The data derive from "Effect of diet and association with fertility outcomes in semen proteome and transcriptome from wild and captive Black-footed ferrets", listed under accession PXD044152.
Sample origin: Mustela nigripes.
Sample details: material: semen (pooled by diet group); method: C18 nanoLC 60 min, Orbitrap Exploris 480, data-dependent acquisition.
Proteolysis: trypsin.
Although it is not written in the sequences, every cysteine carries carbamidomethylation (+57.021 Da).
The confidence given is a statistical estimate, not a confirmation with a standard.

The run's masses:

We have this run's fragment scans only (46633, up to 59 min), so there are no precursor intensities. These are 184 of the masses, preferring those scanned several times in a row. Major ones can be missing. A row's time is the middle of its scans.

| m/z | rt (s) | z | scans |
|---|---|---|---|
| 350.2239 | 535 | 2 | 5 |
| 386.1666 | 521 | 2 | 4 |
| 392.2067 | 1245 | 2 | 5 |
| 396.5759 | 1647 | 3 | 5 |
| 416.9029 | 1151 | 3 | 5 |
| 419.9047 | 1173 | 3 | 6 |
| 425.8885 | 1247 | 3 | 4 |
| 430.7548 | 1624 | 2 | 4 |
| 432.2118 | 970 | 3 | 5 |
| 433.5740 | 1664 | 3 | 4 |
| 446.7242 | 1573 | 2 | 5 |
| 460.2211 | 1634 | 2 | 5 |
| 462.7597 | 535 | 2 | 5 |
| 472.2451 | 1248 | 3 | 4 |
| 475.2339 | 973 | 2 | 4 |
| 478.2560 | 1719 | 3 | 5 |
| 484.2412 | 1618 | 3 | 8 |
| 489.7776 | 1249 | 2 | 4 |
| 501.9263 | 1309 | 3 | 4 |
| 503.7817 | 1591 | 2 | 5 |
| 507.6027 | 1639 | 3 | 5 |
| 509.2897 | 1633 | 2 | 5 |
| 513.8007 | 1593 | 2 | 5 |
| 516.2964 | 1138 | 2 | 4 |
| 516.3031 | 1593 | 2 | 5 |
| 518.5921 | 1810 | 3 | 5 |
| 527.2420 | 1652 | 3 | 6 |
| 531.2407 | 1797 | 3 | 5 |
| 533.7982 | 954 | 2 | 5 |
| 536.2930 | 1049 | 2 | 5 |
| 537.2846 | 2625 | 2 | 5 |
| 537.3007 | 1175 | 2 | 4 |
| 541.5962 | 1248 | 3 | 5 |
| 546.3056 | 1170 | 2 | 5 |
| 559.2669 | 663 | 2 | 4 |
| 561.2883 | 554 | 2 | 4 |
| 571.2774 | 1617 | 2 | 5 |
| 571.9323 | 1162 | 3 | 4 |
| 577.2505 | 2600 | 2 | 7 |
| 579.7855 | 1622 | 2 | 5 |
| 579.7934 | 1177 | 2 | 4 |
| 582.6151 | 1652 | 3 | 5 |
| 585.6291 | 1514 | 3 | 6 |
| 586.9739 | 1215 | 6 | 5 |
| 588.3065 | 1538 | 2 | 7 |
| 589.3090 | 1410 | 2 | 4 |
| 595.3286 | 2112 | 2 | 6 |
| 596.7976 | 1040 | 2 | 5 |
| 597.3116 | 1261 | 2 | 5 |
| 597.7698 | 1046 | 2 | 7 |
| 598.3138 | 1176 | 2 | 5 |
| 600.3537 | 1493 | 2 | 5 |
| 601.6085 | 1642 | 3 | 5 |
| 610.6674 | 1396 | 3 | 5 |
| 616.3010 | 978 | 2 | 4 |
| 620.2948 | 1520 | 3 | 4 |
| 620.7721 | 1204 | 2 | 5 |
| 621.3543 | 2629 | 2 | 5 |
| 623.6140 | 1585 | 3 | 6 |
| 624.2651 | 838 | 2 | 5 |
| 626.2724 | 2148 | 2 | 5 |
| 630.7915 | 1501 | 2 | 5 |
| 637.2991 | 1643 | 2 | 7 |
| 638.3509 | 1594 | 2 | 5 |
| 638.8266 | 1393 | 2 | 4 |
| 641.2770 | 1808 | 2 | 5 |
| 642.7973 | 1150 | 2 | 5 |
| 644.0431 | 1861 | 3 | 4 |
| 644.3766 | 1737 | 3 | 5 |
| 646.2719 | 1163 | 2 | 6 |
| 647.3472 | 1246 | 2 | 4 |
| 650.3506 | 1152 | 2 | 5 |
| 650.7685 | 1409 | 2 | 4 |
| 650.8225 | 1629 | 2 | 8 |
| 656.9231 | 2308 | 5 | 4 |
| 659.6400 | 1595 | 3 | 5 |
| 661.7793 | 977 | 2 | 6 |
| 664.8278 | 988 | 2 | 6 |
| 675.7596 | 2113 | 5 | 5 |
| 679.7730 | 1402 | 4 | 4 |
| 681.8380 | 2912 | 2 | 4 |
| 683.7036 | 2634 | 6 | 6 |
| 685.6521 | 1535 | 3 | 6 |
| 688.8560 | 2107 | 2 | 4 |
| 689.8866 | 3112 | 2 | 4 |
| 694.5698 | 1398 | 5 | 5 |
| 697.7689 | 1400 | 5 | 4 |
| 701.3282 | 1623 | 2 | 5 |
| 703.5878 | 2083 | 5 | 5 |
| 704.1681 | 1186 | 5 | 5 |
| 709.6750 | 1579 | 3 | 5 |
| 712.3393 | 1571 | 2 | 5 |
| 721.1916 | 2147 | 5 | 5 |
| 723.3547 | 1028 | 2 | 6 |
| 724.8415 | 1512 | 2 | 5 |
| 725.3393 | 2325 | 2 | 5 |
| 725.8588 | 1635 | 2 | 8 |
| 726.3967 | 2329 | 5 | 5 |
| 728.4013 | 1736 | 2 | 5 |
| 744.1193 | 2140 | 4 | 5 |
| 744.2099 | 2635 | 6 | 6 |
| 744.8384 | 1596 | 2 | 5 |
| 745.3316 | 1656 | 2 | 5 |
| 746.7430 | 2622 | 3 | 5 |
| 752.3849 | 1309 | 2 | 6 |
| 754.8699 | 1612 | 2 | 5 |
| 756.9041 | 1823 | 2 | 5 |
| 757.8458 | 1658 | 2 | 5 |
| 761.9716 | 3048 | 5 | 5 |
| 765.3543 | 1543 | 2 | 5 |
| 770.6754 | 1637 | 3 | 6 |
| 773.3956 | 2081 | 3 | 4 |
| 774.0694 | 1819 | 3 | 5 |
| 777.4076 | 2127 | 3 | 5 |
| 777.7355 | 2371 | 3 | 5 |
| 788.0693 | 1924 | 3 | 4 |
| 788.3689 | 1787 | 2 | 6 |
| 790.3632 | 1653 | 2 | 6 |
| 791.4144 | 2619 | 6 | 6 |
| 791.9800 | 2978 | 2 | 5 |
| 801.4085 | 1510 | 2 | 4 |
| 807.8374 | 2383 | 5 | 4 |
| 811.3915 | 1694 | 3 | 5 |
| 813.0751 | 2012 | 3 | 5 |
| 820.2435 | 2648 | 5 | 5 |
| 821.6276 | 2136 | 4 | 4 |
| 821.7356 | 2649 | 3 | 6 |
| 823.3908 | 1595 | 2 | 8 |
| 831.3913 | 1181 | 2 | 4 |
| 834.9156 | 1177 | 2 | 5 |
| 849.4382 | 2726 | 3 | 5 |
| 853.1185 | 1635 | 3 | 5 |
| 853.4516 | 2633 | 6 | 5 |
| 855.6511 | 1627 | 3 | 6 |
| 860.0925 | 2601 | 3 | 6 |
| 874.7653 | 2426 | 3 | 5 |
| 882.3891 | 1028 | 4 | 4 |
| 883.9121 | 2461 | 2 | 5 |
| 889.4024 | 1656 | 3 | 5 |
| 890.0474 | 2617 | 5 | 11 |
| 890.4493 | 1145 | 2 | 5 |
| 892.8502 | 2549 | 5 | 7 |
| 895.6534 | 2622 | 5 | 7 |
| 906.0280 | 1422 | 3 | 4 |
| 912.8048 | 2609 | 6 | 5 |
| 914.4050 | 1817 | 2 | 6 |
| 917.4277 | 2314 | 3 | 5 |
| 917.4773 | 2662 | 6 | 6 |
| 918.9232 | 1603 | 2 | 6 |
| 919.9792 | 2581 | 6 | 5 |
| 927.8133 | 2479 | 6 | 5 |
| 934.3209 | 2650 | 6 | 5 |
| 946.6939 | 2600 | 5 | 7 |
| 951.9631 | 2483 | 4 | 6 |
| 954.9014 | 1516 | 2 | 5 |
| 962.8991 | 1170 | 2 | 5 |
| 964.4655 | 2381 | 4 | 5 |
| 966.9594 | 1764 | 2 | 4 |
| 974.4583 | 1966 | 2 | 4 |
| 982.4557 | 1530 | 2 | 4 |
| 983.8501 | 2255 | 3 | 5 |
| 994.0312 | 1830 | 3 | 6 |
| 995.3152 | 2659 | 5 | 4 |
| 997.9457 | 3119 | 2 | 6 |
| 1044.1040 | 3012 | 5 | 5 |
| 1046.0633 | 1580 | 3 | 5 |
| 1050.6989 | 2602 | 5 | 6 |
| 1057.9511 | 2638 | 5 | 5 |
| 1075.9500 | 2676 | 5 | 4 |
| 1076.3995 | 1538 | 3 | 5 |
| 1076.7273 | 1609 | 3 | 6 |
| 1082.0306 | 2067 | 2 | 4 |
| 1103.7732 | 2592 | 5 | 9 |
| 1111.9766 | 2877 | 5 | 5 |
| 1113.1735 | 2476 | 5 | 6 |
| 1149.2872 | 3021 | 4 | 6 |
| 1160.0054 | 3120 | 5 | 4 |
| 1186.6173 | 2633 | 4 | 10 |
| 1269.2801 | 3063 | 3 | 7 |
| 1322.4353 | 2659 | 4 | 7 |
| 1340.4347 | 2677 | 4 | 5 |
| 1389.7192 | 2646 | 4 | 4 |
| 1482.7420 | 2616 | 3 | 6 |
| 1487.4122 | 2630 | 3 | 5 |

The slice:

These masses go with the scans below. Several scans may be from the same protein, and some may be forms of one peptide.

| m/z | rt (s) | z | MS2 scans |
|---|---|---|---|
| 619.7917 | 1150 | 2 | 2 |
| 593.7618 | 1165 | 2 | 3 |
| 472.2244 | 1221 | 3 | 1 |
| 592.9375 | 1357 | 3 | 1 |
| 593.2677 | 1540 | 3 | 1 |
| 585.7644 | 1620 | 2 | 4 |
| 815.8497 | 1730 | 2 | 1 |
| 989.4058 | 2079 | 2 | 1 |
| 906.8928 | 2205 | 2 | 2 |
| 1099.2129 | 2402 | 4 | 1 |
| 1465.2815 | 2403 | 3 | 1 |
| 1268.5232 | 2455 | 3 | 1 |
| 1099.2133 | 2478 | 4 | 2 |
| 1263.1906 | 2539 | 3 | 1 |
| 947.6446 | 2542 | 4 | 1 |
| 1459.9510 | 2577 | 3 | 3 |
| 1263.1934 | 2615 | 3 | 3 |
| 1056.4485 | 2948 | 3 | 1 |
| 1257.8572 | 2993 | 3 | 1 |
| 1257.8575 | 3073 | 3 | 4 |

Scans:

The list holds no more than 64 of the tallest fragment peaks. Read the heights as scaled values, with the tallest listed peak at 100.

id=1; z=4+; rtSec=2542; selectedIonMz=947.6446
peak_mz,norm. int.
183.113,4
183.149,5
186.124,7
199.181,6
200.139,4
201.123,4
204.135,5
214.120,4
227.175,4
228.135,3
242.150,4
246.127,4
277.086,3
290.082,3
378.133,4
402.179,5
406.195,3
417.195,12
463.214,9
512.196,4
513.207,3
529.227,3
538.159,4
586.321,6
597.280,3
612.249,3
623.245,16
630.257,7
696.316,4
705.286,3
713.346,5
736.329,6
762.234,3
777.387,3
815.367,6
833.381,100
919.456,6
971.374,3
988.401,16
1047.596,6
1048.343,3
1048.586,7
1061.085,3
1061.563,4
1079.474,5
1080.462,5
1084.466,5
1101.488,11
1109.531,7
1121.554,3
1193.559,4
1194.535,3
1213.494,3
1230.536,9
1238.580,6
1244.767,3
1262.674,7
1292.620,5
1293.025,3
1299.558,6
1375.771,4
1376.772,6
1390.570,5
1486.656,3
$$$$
Annotated peaks:
y8 833.381
y6 623.245
b8 988.401
y8++ 417.195
b9 1101.488
b10 1230.536
y5 463.214
int(PLCGSD) 630.257
y10 1109.531
y2-H2O 186.124
y8-H2O 815.367
y11 1238.580
a2 199.181
y7 736.329
b6 713.346
y2 204.135
int(CLQ) 402.179
b11 1390.570
b9-NH3 1084.466
b2 227.175
int(LQ) 242.150
int(TM(+15.99)E) 378.133
b6-NH3 696.316
int(M(+15.99)E) 277.086
int(EC) 290.082
y4 406.195
b8-NH3 971.374
y13 1486.656
b10-NH3 1213.494
Interpretation: ILQDNECDIECLQYSEMCTM(+15.99)EYIPLCGSDGK
Conf.: good, 85%
Other possibilities: ILQDNECDIECLQYSEM(+15.99)CTMEYIPLCGSDGK, speculative, 15%
Positional isomers that this scan does not fully resolve.
From: Double-headed protease inhibitor, submandibular gland (LOC101672856, A0A8U0SRW8, Mustela putorius)

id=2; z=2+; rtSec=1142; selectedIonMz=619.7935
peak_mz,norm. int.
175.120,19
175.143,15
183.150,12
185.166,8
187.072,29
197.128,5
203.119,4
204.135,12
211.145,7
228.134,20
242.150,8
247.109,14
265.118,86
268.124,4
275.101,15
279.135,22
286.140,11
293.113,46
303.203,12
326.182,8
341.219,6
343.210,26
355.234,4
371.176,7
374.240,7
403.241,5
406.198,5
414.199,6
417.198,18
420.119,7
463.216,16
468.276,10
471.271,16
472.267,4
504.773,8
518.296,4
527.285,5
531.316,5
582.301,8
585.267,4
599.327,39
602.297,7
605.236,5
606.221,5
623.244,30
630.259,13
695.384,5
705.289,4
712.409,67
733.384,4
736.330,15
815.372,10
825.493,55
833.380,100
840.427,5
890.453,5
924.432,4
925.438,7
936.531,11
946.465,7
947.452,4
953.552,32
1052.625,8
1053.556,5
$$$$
Relative to scan 1, the neutral mass is about 2548.98 Da lighter. The peaks in common include that scan's y2, y5, y6, y7 and y8++.
Annotated peaks:
b7 833.380
a2 265.118
b2 293.113
y6 623.244
y8++ 417.198
y5 463.216
b2-H2O 275.101
y7 736.330
int(PLCGSD) 630.259
y2 204.135
b7-H2O 815.372
int(PLC) 371.176
y9 946.465
int(CGSD) 420.119
y6-H2O 605.236
y6-NH3 606.221
b3 406.198
Interpretation: EYIPLCGSDGK
Conf.: firm, 99%
Other possibilities: none found
From: Double-headed protease inhibitor, submandibular gland (LOC101672856, A0A8U0SRW8, Mustela putorius)

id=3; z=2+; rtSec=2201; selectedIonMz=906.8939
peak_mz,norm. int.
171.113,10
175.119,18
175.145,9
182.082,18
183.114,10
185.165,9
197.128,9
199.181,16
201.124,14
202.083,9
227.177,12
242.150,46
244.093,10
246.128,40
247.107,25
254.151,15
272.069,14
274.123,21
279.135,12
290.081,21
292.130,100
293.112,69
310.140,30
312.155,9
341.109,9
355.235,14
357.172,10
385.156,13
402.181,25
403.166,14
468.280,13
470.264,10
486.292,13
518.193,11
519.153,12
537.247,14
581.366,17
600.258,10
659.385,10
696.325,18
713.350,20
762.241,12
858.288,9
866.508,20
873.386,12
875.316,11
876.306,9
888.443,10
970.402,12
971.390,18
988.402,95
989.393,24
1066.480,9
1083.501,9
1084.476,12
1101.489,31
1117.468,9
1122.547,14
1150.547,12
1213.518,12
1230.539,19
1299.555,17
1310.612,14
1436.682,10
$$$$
Relative to scan 1, this peptide measures about 1974.78 Da lighter. Recurring here: scan 1's b2, b6, b8, b9 and b10.
Annotated peaks:
y2-H2O 292.130
b8 988.402
y2-NH3 293.112
b9 1101.489
y2 310.140
int(CLQ) 402.181
b6 713.350
b10 1230.539
y1 182.082
b8-NH3 971.390
b6-NH3 696.325
a2 199.181
int(IEC) 403.166
b3 355.235
int(IEC-H2O) 385.156
b8-H2O 970.402
b7 873.386
b9-NH3 1084.476
b10-NH3 1213.518
b2 227.177
int(DNEC) 519.153
int(ECDI) 518.193
b4 470.264
Interpretation: ILQDNECDIECLQY
Conf.: firm, 99%
Other possibilities: none found
From: Double-headed protease inhibitor, submandibular gland (LOC101672856, A0A8U0SRW8, Mustela putorius)

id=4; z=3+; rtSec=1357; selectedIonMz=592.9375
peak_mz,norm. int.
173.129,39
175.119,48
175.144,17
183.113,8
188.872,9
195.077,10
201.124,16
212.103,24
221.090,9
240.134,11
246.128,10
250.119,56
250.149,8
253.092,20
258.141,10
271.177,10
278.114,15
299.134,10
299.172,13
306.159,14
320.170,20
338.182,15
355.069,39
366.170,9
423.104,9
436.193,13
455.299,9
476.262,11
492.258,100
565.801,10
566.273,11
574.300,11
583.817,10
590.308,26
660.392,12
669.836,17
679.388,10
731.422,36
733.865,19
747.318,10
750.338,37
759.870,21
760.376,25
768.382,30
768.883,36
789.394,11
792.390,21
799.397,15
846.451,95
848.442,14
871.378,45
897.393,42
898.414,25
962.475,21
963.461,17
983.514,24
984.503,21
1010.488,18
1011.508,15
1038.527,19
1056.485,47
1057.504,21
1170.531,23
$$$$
Annotated peaks:
a2 250.119
y1 175.119
y6 750.338
y5 590.308
y9 1170.531
y8 1010.488
b2 278.114
y2 306.159
y4 476.262
Interpretation: NYSNKCLFCNAVMR
Conf.: firm, 99%
Other possibilities: none found
From: Double-headed protease inhibitor, submandibular gland (LOC101672856, A0A8U0SRW8, Mustela putorius)

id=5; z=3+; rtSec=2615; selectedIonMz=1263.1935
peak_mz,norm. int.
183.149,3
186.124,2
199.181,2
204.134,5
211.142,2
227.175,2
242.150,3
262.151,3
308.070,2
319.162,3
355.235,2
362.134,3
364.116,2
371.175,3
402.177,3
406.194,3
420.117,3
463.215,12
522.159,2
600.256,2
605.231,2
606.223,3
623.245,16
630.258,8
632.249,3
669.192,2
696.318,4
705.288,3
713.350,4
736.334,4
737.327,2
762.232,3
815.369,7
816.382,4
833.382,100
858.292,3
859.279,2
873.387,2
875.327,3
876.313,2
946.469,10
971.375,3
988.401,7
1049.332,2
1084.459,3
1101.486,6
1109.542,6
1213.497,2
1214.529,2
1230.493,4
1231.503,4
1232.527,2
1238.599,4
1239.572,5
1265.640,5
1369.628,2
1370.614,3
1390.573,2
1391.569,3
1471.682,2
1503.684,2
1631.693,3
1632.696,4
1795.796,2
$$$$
The same neutral mass as scan 1, in a different charge state. A modification may sit on another residue here, which would move the fragments between the two sites. Shared peaks include that scan's b11, y2, y4, y5, y6, y7, y8 and y10.
Annotated peaks:
y8 833.382
y6 623.245
y5 463.215
y9 946.469
int(PLCGSD) 630.258
y8-H2O 815.369
b8 988.401
b9 1101.486
y10 1109.542
y2 204.134
y7 736.334
b6-NH3 696.318
b6 713.350
b13 13C 1632.696
y4 406.194
int(PLC) 371.175
b13 1631.693
b8-NH3 971.375
int(LQ) 242.150
b9-NH3 1084.459
y3 319.162
y23-H2O++ 1391.569
int(CGSD) 420.117
y6-NH3 606.223
a2 199.181
int(SEM(+15.99)) 364.116
y12 1369.628
b11 1390.573
b2 227.175
b7 873.387
b3 355.235
y2-H2O 186.124
b10-NH3 1213.497
y6-H2O 605.231
Interpretation: ILQDNECDIECLQYSEM(+15.99)CTMEYIPLCGSDGK
Conf.: good, 85%
Other possibilities: ILQDNECDIECLQYSEMCTM(+15.99)EYIPLCGSDGK, speculative, 15%
Positional isomers that this scan does not fully resolve.
From: Double-headed protease inhibitor, submandibular gland (LOC101672856, A0A8U0SRW8, Mustela putorius)

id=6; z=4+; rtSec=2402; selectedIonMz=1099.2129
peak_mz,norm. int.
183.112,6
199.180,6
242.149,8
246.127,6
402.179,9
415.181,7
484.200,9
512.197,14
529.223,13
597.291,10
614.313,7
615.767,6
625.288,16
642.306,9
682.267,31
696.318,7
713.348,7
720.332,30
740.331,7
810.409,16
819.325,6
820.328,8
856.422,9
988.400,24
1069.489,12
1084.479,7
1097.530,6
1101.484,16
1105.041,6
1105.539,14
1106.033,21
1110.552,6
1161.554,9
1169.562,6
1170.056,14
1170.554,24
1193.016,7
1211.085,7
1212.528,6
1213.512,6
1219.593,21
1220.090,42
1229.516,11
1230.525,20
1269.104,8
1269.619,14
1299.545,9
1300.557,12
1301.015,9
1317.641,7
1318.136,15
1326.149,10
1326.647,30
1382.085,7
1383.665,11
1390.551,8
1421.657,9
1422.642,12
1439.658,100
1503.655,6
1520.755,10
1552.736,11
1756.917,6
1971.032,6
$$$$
Annotated peaks:
y13 1439.658
y13++ 720.332
b8 988.400
b10 1230.525
y5 625.288
y7 810.409
b9 1101.484
y22++ 1300.557
y13-NH3 1422.642
y10 1069.489
y11 1229.516
y14 1552.736
int(CLQ) 402.179
y13-H2O 1421.657
b11 1390.551
int(LQ) 242.149
y23++ 1382.085
b6 713.348
b6-NH3 696.318
b10-NH3 1213.512
a2 199.180
b10-H2O 1212.528
b12 1503.655
Interpretation: ILQDNECDIECLQYSEMCTM(+15.99)EYIPLCGSDGKNYSNK
Conf.: tentative, 45%
Other possibilities: ILQDNECDIECLQYSEM(+15.99)CTMEYIPLCGSDGKNYSNK, tentative, 45%
Positional isomers that this scan does not fully resolve.
From: Double-headed protease inhibitor, submandibular gland (LOC101672856, A0A8U0SRW8, Mustela putorius)

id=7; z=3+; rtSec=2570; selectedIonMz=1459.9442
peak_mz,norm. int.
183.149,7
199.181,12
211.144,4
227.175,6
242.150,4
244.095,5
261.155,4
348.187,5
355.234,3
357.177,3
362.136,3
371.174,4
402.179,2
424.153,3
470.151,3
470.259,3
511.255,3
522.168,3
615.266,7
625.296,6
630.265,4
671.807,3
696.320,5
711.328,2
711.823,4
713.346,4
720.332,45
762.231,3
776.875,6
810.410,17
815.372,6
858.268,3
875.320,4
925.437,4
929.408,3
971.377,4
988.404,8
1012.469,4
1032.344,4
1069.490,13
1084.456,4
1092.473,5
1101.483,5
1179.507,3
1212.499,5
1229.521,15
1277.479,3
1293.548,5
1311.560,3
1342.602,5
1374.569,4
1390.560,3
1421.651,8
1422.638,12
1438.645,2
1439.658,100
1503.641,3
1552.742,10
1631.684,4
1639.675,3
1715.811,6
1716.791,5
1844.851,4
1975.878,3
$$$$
Compared with scan 3, the neutral mass is about 2565.04 Da heavier. Shared peaks include that scan's b2, b3, b4, b6, b8 and b9.
Annotated peaks:
y13 1439.658
y13++ 720.332
y7 810.410
y11 1229.521
y10 1069.490
y13-NH3 1422.638
a2 199.181
y14 1552.742
b8 988.404
y13-H2O 1421.651
int(IP-CO) 183.149
y11++ 615.266
y15 1715.811
y5 625.296
b2 227.175
y14++ 776.875
b6-NH3 696.320
b9 1101.483
y3 348.187
y12 1342.602
int(QD) 244.095
b6 713.346
int(IP) 211.144
y16 1844.851
y13-NH3++ 711.823
y9 1012.469
y8 925.437
b8-NH3 971.377
b9-NH3 1084.456
int(PLC) 371.174
int(LQ) 242.150
y2 261.155
b11 1390.560
b3 355.234
y4 511.255
y12++ 671.807
int(EMCT) 522.168
int(TME) 362.136
int(LQD) 357.177
y17 1975.878
b12 1503.641
b4 470.259
int(MEY) 424.153
int(CLQ) 402.179
y13-H2O++ 711.328
Interpretation: ILQDNECDIECLQYSEMCTMEYIPLCGSDGKNYSNK
Conf.: good, 90%
Other possibilities: none found
From: Double-headed protease inhibitor, submandibular gland (LOC101672856, A0A8U0SRW8, Mustela putorius)

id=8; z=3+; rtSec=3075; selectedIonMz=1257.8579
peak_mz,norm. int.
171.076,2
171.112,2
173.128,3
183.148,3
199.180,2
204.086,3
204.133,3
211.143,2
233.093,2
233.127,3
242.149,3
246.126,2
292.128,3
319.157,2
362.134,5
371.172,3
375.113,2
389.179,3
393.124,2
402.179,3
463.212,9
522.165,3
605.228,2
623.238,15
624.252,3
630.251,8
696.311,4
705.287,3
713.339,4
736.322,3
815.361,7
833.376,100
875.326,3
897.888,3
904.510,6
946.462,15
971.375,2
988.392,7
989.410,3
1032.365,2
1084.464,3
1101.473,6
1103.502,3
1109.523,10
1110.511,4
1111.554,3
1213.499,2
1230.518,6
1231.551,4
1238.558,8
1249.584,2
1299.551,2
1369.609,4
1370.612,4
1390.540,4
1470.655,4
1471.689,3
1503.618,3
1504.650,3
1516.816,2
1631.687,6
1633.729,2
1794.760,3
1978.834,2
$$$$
Relative to scan 1, the neutral mass is about 16.00 Da lighter. Shared peaks include scan 1's b11, y2, y5, y6, y7, y8, y10 and y11. Moved by the same mass: scan 1's y13 to 1470.655.
Annotated peaks:
y8 833.376
y9 946.462
y6 623.238
y10 1109.523
y5 463.212
y11 1238.558
int(PLCGSD) 630.251
y8-H2O 815.361
b8 988.392
b10 1230.518
b13 1631.687
b9 1101.473
int(TME) 362.134
b6-NH3 696.311
b11 1390.540
y13 1470.655
y12 13C 1370.612
b6 713.339
y12 1369.609
int(LQ) 242.149
int(IP-CO) 183.148
y7 736.322
y17++ 989.410
b12 1503.618
b14 1794.760
int(CLQ) 402.179
y2 204.133
int(EMCT) 522.165
b9-NH3 1084.464
int(QY) 292.128
int(PLC) 371.172
y3 319.157
int(MCT-H2O) 375.113
int(TM) 233.093
b8-NH3 971.375
int(MCT) 393.124
a2 199.180
y6-H2O 605.228
int(IP) 211.143
b10-NH3 1213.499
Interpretation: ILQDNECDIECLQYSEMCTMEYIPLCGSDGK
Conf.: firm, 99%
Other possibilities: none found
From: Double-headed protease inhibitor, submandibular gland (LOC101672856, A0A8U0SRW8, Mustela putorius)

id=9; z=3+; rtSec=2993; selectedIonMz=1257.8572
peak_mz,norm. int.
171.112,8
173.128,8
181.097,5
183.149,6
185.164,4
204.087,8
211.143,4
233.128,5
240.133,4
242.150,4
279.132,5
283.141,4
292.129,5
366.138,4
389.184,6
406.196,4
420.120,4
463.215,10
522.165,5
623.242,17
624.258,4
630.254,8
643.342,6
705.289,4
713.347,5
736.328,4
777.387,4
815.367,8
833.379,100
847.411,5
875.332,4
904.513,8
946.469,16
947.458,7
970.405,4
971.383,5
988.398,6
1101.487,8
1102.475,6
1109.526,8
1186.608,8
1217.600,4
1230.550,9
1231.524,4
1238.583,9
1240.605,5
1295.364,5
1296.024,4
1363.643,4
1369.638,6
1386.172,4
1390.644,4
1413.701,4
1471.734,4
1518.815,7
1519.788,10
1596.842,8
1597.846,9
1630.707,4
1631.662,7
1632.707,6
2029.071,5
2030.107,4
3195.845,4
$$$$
The same precursor as scan 8. Shared peaks include scan 8's y5, y6, y7, y8, y9, y10, y11 and y12.
Annotated peaks:
y8 833.379
y6 623.242
y9 946.469
y5 463.215
y11 1238.583
b10 1230.550
b9 1101.487
int(PLCGSD) 630.254
y10 1109.526
y8-H2O 815.367
b8 988.398
y12 1369.638
int(IP-CO) 183.149
b6 713.347
int(QY) 292.129
int(EMCT) 522.165
b8-NH3 971.383
y14 1630.707
int(LQ) 242.150
int(CGSD) 420.120
int(IP) 211.143
y7 736.328
b8-H2O 970.405
y4 406.196
Interpretation: ILQDNECDIECLQYSEMCTMEYIPLCGSDGK
Conf.: good, 90%
Other possibilities: none found
From: Double-headed protease inhibitor, submandibular gland (LOC101672856, A0A8U0SRW8, Mustela putorius)

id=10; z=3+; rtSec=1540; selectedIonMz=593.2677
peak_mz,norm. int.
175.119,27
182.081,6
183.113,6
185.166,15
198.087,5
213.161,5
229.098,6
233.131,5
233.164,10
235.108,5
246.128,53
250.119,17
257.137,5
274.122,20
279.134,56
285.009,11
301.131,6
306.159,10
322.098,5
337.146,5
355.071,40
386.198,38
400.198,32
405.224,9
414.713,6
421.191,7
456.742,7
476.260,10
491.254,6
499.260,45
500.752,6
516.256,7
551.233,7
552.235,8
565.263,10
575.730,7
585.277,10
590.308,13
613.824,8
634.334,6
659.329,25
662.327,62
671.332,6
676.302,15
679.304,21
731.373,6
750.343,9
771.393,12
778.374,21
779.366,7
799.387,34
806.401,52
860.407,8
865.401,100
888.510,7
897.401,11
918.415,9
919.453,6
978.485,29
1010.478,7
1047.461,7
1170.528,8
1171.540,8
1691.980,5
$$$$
Compared with scan 4, this peptide measures about 0.99 Da heavier. Shared peaks include that scan's y1, y2, y4, y5, y6, y8 and y9.
Annotated peaks:
y1 175.119
y5 590.308
y7 897.401
y4 476.260
y2 306.159
y6 750.343
y3 405.224
y9 13C 1171.540
y9 1170.528
y8 1010.478
Interpretation: N(+0.98)YSNKCLFCNAVMR
Conf.: tentative, 50%
Other possibilities: NYSN(+0.98)KCLFCNAVMR, speculative, 20%; NYSNKCLFCNAVMR picked at isotope +1, speculative, 15%
Deamidation and a 13C precursor both add about 1 Da.
From: Double-headed protease inhibitor, submandibular gland (LOC101672856, A0A8U0SRW8, Mustela putorius)

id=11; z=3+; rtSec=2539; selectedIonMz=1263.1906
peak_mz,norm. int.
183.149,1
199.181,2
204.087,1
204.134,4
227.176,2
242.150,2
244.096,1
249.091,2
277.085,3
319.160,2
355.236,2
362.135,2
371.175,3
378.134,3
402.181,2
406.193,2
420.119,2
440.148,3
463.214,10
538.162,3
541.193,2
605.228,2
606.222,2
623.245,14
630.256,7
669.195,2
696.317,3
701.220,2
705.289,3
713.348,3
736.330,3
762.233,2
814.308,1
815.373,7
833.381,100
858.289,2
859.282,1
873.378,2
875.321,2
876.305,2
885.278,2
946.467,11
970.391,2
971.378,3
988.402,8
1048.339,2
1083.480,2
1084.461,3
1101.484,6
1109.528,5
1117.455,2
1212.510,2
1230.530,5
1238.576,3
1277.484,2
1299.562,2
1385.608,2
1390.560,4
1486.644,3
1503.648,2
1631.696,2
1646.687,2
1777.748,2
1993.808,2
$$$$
The same neutral mass as scan 1, in a different charge state and at about the same time. Recurring here: that scan's y4, y5, y6, y7, y8, y10, y11 and y13.
Annotated peaks:
y8 833.381
y6 623.245
y9 946.467
y5 463.214
b8 988.402
y8-H2O 815.373
int(PLCGSD) 630.256
b9 1101.484
b10 1230.530
y10 1109.528
y2 204.134
b11 1390.560
int(CTM(+15.99)E) 538.162
b6 713.348
y7 736.330
y11 1238.576
int(M(+15.99)E) 277.085
int(PLC) 371.175
b6-NH3 696.317
b8-NH3 971.378
y13 1486.644
b9-NH3 1084.461
int(TM(+15.99)E) 378.134
int(M(+15.99)EY) 440.148
int(CLQ) 402.181
y3 319.160
y4 406.193
b12 1503.648
int(TM(+15.99)) 249.091
y14 1646.687
int(CGSD) 420.119
int(LQ) 242.150
y12 1385.608
b13 1631.696
int(TM(+15.99)EY) 541.193
a2 199.181
b10-H2O 1212.510
b2 227.176
b7 873.378
b3 355.236
y17 1993.808
y6-NH3 606.222
b8-H2O 970.391
b9-H2O 1083.480
Interpretation: ILQDNECDIECLQYSEMCTM(+15.99)EYIPLCGSDGK
Conf.: firm, 99%
Other possibilities: none found
From: Double-headed protease inhibitor, submandibular gland (LOC101672856, A0A8U0SRW8, Mustela putorius)

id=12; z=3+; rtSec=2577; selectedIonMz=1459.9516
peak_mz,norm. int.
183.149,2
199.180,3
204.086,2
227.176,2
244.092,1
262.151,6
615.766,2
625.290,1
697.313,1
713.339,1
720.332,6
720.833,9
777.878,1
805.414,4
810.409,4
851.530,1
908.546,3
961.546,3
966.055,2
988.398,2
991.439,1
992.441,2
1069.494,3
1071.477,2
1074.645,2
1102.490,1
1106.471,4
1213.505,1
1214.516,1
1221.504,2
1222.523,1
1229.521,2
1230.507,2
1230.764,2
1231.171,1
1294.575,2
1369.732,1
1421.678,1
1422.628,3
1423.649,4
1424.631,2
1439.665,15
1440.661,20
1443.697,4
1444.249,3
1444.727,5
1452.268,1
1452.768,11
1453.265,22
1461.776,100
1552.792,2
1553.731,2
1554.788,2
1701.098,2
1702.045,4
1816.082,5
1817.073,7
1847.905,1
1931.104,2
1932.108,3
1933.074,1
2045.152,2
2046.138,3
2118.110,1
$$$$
Same precursor as scan 7 and at about the same time. The peaks in common include scan 7's b6, b8, y5, y7, y10, y11, y13 and y13++.
Annotated peaks:
y13 13C 1440.661
y13 1439.665
y13++ 13C 720.833
y13++ 720.332
y7 810.409
a2 199.180
y10 1069.494
y13-NH3 1422.628
y11 1229.521
b8 988.398
b10 1230.507
b2 227.176
b6 713.339
y5 625.290
b10-NH3 13C 1214.516
b10-NH3 1213.505
Interpretation: ILQDNECDIECLQYSEMCTMEYIPLCGSDGKNYSNK
Conf.: good, 90%
Other possibilities: none found
From: Double-headed protease inhibitor, submandibular gland (LOC101672856, A0A8U0SRW8, Mustela putorius)

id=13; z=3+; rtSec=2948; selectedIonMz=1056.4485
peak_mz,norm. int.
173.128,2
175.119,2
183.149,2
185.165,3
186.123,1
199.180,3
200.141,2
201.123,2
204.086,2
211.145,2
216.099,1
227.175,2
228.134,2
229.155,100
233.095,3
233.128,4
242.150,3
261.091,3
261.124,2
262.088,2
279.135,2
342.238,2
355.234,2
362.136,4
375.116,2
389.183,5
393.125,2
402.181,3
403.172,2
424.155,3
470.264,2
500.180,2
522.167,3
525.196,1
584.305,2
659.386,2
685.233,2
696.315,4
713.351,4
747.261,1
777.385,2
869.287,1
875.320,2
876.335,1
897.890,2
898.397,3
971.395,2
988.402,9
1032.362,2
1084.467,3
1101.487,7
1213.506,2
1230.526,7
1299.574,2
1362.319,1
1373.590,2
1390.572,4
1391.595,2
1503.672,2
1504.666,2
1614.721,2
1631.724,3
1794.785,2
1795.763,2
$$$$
Relative to scan 9, this peptide measures about 604.23 Da lighter. Recurring here: scan 9's b6, b8, b9 and b10. Shifted by that mass: scan 9's y8 to 229.155 (y2 here), y9 to 342.238 (y3 here).
Annotated peaks:
y2 229.155
b8 988.402
b9 1101.487
b10 1230.526
int(TME) 362.136
b6-NH3 696.315
b11 1390.572
b6 713.351
int(EM) 261.091
int(EMCT) 522.167
int(CLQ) 402.181
b9-NH3 1084.467
int(LQ) 242.150
b13 1631.724
int(TM) 233.095
a2 199.180
int(MEY) 424.155
b8-NH3 971.395
b3 355.234
int(MCT) 393.125
int(CT) 262.088
b12 13C 1504.666
b14 1794.785
b5 584.305
b2 227.175
y3 342.238
b12 1503.672
y11 1373.590
b10-NH3 1213.506
b4 470.264
int(MCT-H2O) 375.116
y2-H2O 211.145
Interpretation: ILQDNECDIECLQYSEMCTMEYIPL
Conf.: firm, 99%
Other possibilities: none found
From: Double-headed protease inhibitor, submandibular gland (LOC101672856, A0A8U0SRW8, Mustela putorius)

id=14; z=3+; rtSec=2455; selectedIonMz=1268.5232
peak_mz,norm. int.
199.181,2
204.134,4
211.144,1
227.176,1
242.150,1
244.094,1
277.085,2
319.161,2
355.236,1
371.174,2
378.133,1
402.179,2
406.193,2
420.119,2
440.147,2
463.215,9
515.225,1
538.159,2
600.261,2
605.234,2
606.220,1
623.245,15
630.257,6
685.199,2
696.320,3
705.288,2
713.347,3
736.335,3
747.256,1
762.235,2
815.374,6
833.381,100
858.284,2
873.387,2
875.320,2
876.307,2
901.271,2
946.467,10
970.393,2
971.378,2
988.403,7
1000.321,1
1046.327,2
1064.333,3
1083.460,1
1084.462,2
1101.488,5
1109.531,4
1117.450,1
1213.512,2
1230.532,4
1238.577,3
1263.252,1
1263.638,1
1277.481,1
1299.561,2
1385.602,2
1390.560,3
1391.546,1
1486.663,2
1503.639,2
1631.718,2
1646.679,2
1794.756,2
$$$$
Against scan 5, this peptide measures about 15.99 Da heavier. Shared peaks include that scan's y3, y4, y5, y6, y7, y8, y9 and y10. Shifted by that mass: scan 5's y12 to 1385.602.
Annotated peaks:
y8 833.381
y6 623.245
y9 946.467
y5 463.215
b8 988.403
int(PLCGSD) 630.257
y8-H2O 815.374
b9 1101.488
b10 1230.532
y10 1109.531
y2 204.134
b6 713.347
y7 736.335
b11 1390.560
y11 1238.577
b6-NH3 696.320
b8-NH3 971.378
b9-NH3 1084.462
int(EM(+15.99)) 277.085
y3 319.161
b13 1631.718
int(PLC) 371.174
y4 406.193
b12 1503.639
y13 1486.663
b14 1794.756
int(M(+15.99)EY) 440.147
a2 199.181
b10-NH3 1213.512
y12 1385.602
int(CGSD) 420.119
y6-H2O 605.234
y14 1646.679
b7 873.387
int(CLQ) 402.179
b8-H2O 970.393
b3 355.236
int(TM(+15.99)E) 378.133
y6-NH3 606.220
int(IP) 211.144
int(QD) 244.094
int(PLCGS) 515.225
int(LQ) 242.150
b2 227.176
Interpretation: ILQDNECDIECLQYSEM(+15.99)CTM(+15.99)EYIPLCGSDGK
Conf.: firm, 99%
Other possibilities: none found
From: Double-headed protease inhibitor, submandibular gland (LOC101672856, A0A8U0SRW8, Mustela putorius)

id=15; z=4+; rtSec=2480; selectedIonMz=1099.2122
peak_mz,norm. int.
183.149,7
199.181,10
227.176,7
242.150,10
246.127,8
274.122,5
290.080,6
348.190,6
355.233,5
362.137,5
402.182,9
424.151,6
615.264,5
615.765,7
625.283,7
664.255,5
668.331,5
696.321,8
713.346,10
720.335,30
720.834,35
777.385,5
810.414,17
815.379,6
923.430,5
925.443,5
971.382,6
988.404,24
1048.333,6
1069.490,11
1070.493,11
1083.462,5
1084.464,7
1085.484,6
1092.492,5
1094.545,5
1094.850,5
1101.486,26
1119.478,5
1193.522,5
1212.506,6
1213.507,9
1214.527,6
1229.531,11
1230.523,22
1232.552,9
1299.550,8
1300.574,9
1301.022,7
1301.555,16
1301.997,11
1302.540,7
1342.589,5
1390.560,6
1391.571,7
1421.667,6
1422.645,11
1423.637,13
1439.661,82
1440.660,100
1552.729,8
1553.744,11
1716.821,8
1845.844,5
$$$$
Annotated peaks:
y13 13C 1440.660
y13 1439.661
y13++ 13C 720.834
y13++ 720.335
b9 1101.486
b8 988.404
b10 1230.523
y7 810.414
y13-NH3 13C 1423.637
y10 13C 1070.493
y10 1069.490
y13-NH3 1422.645
y11 1229.531
y14 13C 1553.744
a2 199.181
int(LQ) 242.150
b6 713.346
int(CLQ) 402.182
b10-NH3 1213.507
y14 1552.729
int(CL-CO) 246.127
b6-NH3 696.321
b11 13C 1391.571
y11++ 13C 615.765
b2 227.176
b9-NH3 1084.464
y5 625.283
b11 1390.560
b8-NH3 971.382
y3 348.190
int(EC) 290.080
b10-H2O 1212.506
y13-H2O 1421.667
int(CL) 274.122
b9-H2O 1083.462
y11++ 615.264
y8 925.443
y12 1342.589
b3 355.233
Interpretation: ILQDNECDIECLQYSEMCTM(+15.99)EYIPLCGSDGKNYSNK
Conf.: tentative, 45%
Other possibilities: ILQDNECDIECLQYSEM(+15.99)CTMEYIPLCGSDGKNYSNK, tentative, 45%
Positional isomers that this scan does not fully resolve.
From: Double-headed protease inhibitor, submandibular gland (LOC101672856, A0A8U0SRW8, Mustela putorius)

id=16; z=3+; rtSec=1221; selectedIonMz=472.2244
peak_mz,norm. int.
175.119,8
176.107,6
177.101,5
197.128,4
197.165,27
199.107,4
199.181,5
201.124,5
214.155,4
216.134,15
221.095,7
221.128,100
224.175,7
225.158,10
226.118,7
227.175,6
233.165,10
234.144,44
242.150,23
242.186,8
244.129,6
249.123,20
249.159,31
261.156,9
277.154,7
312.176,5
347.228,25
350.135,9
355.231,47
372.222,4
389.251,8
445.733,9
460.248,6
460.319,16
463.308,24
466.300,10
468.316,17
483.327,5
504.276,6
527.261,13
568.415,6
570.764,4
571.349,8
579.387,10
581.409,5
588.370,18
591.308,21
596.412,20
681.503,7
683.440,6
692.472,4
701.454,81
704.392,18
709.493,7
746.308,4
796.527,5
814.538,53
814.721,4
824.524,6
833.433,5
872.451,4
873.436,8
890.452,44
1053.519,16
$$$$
Annotated peaks:
y1 175.119
y7 833.433
y9++ 570.764
Interpretation: CLFCNAVMRSR picked at isotope +1
Conf.: speculative, 35%
Other possibilities: none of these, fair, 65%
From: Double-headed protease inhibitor, submandibular gland (LOC101672856, A0A8U0SRW8, Mustela putorius), if the peptide is right

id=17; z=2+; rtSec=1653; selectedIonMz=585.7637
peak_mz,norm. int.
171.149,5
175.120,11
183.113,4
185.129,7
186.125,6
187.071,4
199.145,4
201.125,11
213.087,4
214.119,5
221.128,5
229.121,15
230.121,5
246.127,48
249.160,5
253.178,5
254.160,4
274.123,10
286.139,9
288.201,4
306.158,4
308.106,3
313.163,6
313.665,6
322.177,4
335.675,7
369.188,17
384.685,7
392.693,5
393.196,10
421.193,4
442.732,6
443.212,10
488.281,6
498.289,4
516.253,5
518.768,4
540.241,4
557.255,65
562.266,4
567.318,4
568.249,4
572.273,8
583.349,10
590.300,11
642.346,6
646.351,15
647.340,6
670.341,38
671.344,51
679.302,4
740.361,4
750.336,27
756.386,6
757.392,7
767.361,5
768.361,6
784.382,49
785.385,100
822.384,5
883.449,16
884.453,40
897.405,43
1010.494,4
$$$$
Relative to scan 4, this peptide measures about 606.28 Da lighter. The peaks in common include that scan's y1, y2, y5, y6 and y8.
Annotated peaks:
a2 246.127
y7 897.405
y6 750.336
y1 175.120
y5 590.300
b2 274.123
a3 393.196
y4-NH3++ 230.121
y2 306.158
y8 1010.494
b3 421.193
Interpretation: CLFCNAVMR
Conf.: firm, 99%
Other possibilities: none found
From: Double-headed protease inhibitor, submandibular gland (LOC101672856, A0A8U0SRW8, Mustela putorius)

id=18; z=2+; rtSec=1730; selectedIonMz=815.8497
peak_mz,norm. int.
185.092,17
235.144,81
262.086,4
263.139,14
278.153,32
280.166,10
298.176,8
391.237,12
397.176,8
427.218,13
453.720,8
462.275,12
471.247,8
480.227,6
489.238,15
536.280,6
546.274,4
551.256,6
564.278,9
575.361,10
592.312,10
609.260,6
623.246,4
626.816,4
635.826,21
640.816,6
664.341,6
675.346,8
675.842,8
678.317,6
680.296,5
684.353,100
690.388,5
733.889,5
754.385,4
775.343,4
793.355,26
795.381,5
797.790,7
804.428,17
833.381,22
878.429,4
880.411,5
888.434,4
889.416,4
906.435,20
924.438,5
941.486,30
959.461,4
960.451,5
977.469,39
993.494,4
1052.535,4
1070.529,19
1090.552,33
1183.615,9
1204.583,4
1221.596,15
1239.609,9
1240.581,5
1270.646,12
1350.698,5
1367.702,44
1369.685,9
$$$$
Annotated peaks:
y8 833.381
b2 262.086
y6 623.246
Interpretation: CTMEYIPLCGSDGK
Conf.: speculative, 30%
Other possibilities: none of these, fair, 70%
From: Double-headed protease inhibitor, submandibular gland (LOC101672856, A0A8U0SRW8, Mustela putorius), if the peptide is right

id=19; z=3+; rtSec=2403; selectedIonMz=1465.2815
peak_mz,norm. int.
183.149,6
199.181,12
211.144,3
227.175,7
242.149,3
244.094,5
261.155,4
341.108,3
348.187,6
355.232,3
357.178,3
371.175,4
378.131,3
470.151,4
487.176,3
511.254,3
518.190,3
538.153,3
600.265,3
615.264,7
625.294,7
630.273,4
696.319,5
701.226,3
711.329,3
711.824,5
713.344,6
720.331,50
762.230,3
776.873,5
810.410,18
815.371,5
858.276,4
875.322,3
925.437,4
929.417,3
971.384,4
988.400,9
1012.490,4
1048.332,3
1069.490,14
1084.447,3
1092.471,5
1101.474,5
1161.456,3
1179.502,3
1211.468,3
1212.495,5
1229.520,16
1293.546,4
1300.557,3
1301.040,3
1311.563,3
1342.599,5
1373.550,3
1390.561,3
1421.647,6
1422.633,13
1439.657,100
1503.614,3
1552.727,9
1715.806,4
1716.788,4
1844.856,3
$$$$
Against scan 12, this peptide measures about 15.99 Da heavier. Shared peaks include that scan's b6, b8, y5, y7, y10, y11, y13 and y13++.
Annotated peaks:
y13 1439.657
y13++ 720.331
y7 810.410
y11 1229.520
y10 1069.490
y13-NH3 1422.633
a2 199.181
b8 988.400
y14 1552.727
y5 625.294
y11++ 615.264
b2 227.175
y13-H2O 1421.647
int(IP-CO) 183.149
y3 348.187
b6 713.344
y14++ 776.873
y11-NH3 1212.495
int(QD) 244.094
y12 1342.599
y13-NH3++ 711.824
b6-NH3 696.319
y15 1715.806
y8 925.437
int(PLC) 371.175
y2 261.155
b8-NH3 971.384
y13-H2O++ 711.329
y4 511.254
y16 1844.856
int(IP) 211.144
int(QDNE) 487.176
b11 1390.561
int(LQD) 357.178
int(LQ) 242.149
int(ECDI) 518.190
b3 355.232
Interpretation: ILQDNECDIECLQYSEM(+15.99)CTMEYIPLCGSDGKNYSNK
Conf.: tentative, 55%
Other possibilities: ILQDNECDIECLQYSEMCTM(+15.99)EYIPLCGSDGKNYSNK, tentative, 40%
Positional isomers that this scan does not fully resolve.
From: Double-headed protease inhibitor, submandibular gland (LOC101672856, A0A8U0SRW8, Mustela putorius)

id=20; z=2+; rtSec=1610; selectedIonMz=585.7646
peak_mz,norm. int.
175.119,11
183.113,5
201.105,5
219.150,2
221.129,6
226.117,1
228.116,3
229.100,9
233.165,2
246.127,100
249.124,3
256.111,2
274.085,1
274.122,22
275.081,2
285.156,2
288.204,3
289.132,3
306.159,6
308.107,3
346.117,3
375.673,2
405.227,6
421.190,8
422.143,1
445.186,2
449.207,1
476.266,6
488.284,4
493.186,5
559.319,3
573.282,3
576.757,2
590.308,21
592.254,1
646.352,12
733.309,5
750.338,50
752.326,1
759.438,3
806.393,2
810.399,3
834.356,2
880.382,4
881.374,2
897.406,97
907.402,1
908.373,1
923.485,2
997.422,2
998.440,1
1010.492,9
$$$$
Same precursor as scan 17. Recurring here: that scan's b2, b3, y1, y2, y5, y6, y7 and y8.
Annotated peaks:
a2 246.127
y7 897.406
y6 750.338
b2 274.122
y5 590.308
y1 175.119
y8 1010.492
b3 421.190
y4 476.266
y2 306.159
y3 405.227
int(FCNA) 493.186
y6-NH3 733.309
y7-NH3 880.382
int(CNA) 346.117
y5-NH3 573.282
y2-NH3 289.132
int(FC) 308.107
int(CNAV) 445.186
p-H2O++ 576.757
y6++ 375.673
int(CN) 275.081
b2-H2O 256.111
int(NAV) 285.156
y7++ 449.207
Interpretation: CLFCNAVMR
Conf.: firm, 99%
Other possibilities: none found
From: Double-headed protease inhibitor, submandibular gland (LOC101672856, A0A8U0SRW8, Mustela putorius)

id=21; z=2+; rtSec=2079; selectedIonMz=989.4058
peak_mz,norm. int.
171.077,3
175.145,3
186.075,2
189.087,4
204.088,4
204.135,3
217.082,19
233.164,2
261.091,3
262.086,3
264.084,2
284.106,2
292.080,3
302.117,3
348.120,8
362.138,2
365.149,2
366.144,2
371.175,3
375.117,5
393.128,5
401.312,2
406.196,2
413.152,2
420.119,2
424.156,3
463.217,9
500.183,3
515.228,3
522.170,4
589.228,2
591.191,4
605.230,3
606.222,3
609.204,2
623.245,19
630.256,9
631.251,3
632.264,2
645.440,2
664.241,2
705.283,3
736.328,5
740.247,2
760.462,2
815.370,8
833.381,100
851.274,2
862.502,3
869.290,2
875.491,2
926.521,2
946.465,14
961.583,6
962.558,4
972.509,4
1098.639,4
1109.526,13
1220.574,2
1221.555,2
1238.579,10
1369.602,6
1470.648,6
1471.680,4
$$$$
Against scan 2, this peptide measures about 739.22 Da heavier. Shared peaks include scan 2's y2, y5, y6, y7 and y9.
Annotated peaks:
y8 833.381
b2 217.082
y6 623.245
y9 946.465
y10 1109.526
y11 1238.579
int(PLCGSD) 630.256
y5 463.217
y8-H2O 815.370
b3 348.120
y12 1369.602
y13 1470.648
int(MCT-H2O) 375.117
int(MCT) 393.128
y7 736.328
int(EMCT) 522.170
a2 189.087
b5-H2O 591.191
y2 204.135
int(PLC) 371.175
int(MC) 292.080
int(CT) 262.086
int(EM) 261.091
int(MEY) 424.156
int(PLCGS) 515.228
y6-NH3 606.222
y6-H2O 605.230
int(TME) 362.138
int(CGSD) 420.119
b5 609.204
b7 869.290
y11-H2O 1220.574
y4 406.196
b6 740.247
y11-NH3 1221.555
b7-H2O 851.274
int(MC-CO) 264.084
Interpretation: SEMCTMEYIPLCGSDGK
Conf.: firm, 99%
Other possibilities: none found
From: Double-headed protease inhibitor, submandibular gland (LOC101672856, A0A8U0SRW8, Mustela putorius)

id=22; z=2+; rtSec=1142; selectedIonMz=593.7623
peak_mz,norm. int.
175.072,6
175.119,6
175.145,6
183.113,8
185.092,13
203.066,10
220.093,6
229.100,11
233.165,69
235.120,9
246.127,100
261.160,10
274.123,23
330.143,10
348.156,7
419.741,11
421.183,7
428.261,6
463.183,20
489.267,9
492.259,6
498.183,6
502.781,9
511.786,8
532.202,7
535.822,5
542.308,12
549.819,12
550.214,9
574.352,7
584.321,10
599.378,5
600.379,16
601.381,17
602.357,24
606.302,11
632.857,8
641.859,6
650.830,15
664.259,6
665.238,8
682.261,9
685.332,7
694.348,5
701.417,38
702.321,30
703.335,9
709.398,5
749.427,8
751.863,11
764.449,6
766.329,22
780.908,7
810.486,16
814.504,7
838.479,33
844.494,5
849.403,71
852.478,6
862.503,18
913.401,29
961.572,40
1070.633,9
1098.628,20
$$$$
Against scan 20, this peptide measures about 16.00 Da heavier. Shared peaks include that scan's b2, b3 and y1. Moved by the same mass: scan 20's y4 to 492.259, y5 to 606.302, y6 to 766.329, y7 to 913.401.
Annotated peaks:
a2 246.127
y7-CH4SO 849.403
y7 913.401
b2 274.123
y6 766.329
y5 606.302
b3 421.183
y4 492.259
y4-CH4SO 428.261
y1 175.119
Interpretation: CLFCNAVM(+15.99)R
Conf.: firm, 99%
Other possibilities: none found
From: Double-headed protease inhibitor, submandibular gland (LOC101672856, A0A8U0SRW8, Mustela putorius)

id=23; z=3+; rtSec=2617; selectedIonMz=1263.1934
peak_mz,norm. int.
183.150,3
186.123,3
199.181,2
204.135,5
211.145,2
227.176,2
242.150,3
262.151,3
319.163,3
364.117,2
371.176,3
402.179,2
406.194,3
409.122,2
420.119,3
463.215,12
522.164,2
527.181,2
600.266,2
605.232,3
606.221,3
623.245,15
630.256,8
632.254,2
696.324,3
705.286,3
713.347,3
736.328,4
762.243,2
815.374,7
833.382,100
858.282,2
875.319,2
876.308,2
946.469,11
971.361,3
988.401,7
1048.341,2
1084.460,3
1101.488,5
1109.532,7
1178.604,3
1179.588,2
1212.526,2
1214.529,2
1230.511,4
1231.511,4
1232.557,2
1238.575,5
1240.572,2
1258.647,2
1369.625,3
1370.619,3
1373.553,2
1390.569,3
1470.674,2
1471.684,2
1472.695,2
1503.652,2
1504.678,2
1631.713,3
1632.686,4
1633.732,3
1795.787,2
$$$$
The same precursor as scan 5 and at about the same time. The peaks in common include that scan's y4, y5, y6, y7, y8, y9, y10 and y12.
Annotated peaks:
y8 833.382
y6 623.245
y5 463.215
y9 946.469
int(PLCGSD) 630.256
b8 988.401
y8-H2O 815.374
y10 1109.532
b9 1101.488
y2 204.135
y11 1238.575
y7 736.328
b6-NH3 696.324
b6 713.347
y4 406.194
y12 13C 1370.619
b13 1631.713
b9-NH3 1084.460
b11 1390.569
y6-H2O 605.232
int(PLC) 371.176
y12 1369.625
int(CGSD) 420.119
y3 319.163
y6-NH3 606.221
int(LQ) 242.150
y2-H2O 186.123
int(IP-CO) 183.150
b10-H2O 1212.526
int(SEM(+15.99)) 364.117
y13 13C2 1472.695
b2 227.176
int(IP) 211.145
a2 199.181
int(CLQ) 402.179
int(M(+15.99)CT) 409.122
b12 1503.652
y13 1470.674
y13 13C 1471.684
int(YSEM(+15.99)) 527.181
b11-NH3 1373.553
Interpretation: ILQDNECDIECLQYSEM(+15.99)CTMEYIPLCGSDGK
Conf.: firm, 98%
Other possibilities: none found
From: Double-headed protease inhibitor, submandibular gland (LOC101672856, A0A8U0SRW8, Mustela putorius)

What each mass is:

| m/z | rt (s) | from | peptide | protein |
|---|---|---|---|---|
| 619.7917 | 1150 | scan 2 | EYIPLCGSDGK | Double-headed protease inhibitor, submandibular gland (A0A8U0SRW8) |
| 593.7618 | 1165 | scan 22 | CLFCNAVM(+15.99)R | Double-headed protease inhibitor, submandibular gland (A0A8U0SRW8) |
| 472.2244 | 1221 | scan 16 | CLFCNAVMRSR picked at isotope +1 (only a guess) | Double-headed protease inhibitor, submandibular gland (A0A8U0SRW8), if the peptide is right |
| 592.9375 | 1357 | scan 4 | NYSNKCLFCNAVMR | Double-headed protease inhibitor, submandibular gland (A0A8U0SRW8) |
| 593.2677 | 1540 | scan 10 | N(+0.98)YSNKCLFCNAVMR (uncertain) | Double-headed protease inhibitor, submandibular gland (A0A8U0SRW8) |
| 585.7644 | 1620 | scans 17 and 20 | CLFCNAVMR | Double-headed protease inhibitor, submandibular gland (A0A8U0SRW8) |
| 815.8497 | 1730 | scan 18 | CTMEYIPLCGSDGK (only a guess) | Double-headed protease inhibitor, submandibular gland (A0A8U0SRW8), if the peptide is right |
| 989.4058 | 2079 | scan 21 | SEMCTMEYIPLCGSDGK | Double-headed protease inhibitor, submandibular gland (A0A8U0SRW8) |
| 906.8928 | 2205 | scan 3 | ILQDNECDIECLQY | Double-headed protease inhibitor, submandibular gland (A0A8U0SRW8) |
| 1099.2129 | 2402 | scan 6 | ILQDNECDIECLQYSEMCTM(+15.99)EYIPLCGSDGKNYSNK (site uncertain) | Double-headed protease inhibitor, submandibular gland (A0A8U0SRW8) |
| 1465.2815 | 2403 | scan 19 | ILQDNECDIECLQYSEM(+15.99)CTMEYIPLCGSDGKNYSNK (site uncertain) | Double-headed protease inhibitor, submandibular gland (A0A8U0SRW8) |
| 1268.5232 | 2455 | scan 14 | ILQDNECDIECLQYSEM(+15.99)CTM(+15.99)EYIPLCGSDGK | Double-headed protease inhibitor, submandibular gland (A0A8U0SRW8) |
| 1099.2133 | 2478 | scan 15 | ILQDNECDIECLQYSEMCTM(+15.99)EYIPLCGSDGKNYSNK (site uncertain) | Double-headed protease inhibitor, submandibular gland (A0A8U0SRW8) |
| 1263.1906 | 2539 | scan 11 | ILQDNECDIECLQYSEMCTM(+15.99)EYIPLCGSDGK | Double-headed protease inhibitor, submandibular gland (A0A8U0SRW8) |
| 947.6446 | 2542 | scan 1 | ILQDNECDIECLQYSEMCTM(+15.99)EYIPLCGSDGK (site uncertain) | Double-headed protease inhibitor, submandibular gland (A0A8U0SRW8) |
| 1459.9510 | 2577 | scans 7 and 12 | ILQDNECDIECLQYSEMCTMEYIPLCGSDGKNYSNK | Double-headed protease inhibitor, submandibular gland (A0A8U0SRW8) |
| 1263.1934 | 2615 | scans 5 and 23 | ILQDNECDIECLQYSEM(+15.99)CTMEYIPLCGSDGK | Double-headed protease inhibitor, submandibular gland (A0A8U0SRW8) |
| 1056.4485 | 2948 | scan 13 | ILQDNECDIECLQYSEMCTMEYIPL | Double-headed protease inhibitor, submandibular gland (A0A8U0SRW8) |
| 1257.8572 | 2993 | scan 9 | ILQDNECDIECLQYSEMCTMEYIPLCGSDGK | Double-headed protease inhibitor, submandibular gland (A0A8U0SRW8) |
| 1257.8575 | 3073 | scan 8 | ILQDNECDIECLQYSEMCTMEYIPLCGSDGK | Double-headed protease inhibitor, submandibular gland (A0A8U0SRW8) |

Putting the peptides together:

- Scans 1, 2, 3, 4, 5, 6, 7, 8, 9, 10, 11, 12, 13, 14, 15, 17, 19, 20, 21, 22 and 23: 8 peptides of Double-headed protease inhibitor, submandibular gland (LOC101672856, A0A8U0SRW8, Mustela putorius). These scans cover residues 101-145 of its 161 residues. Scans 16 and 18 may belong here too.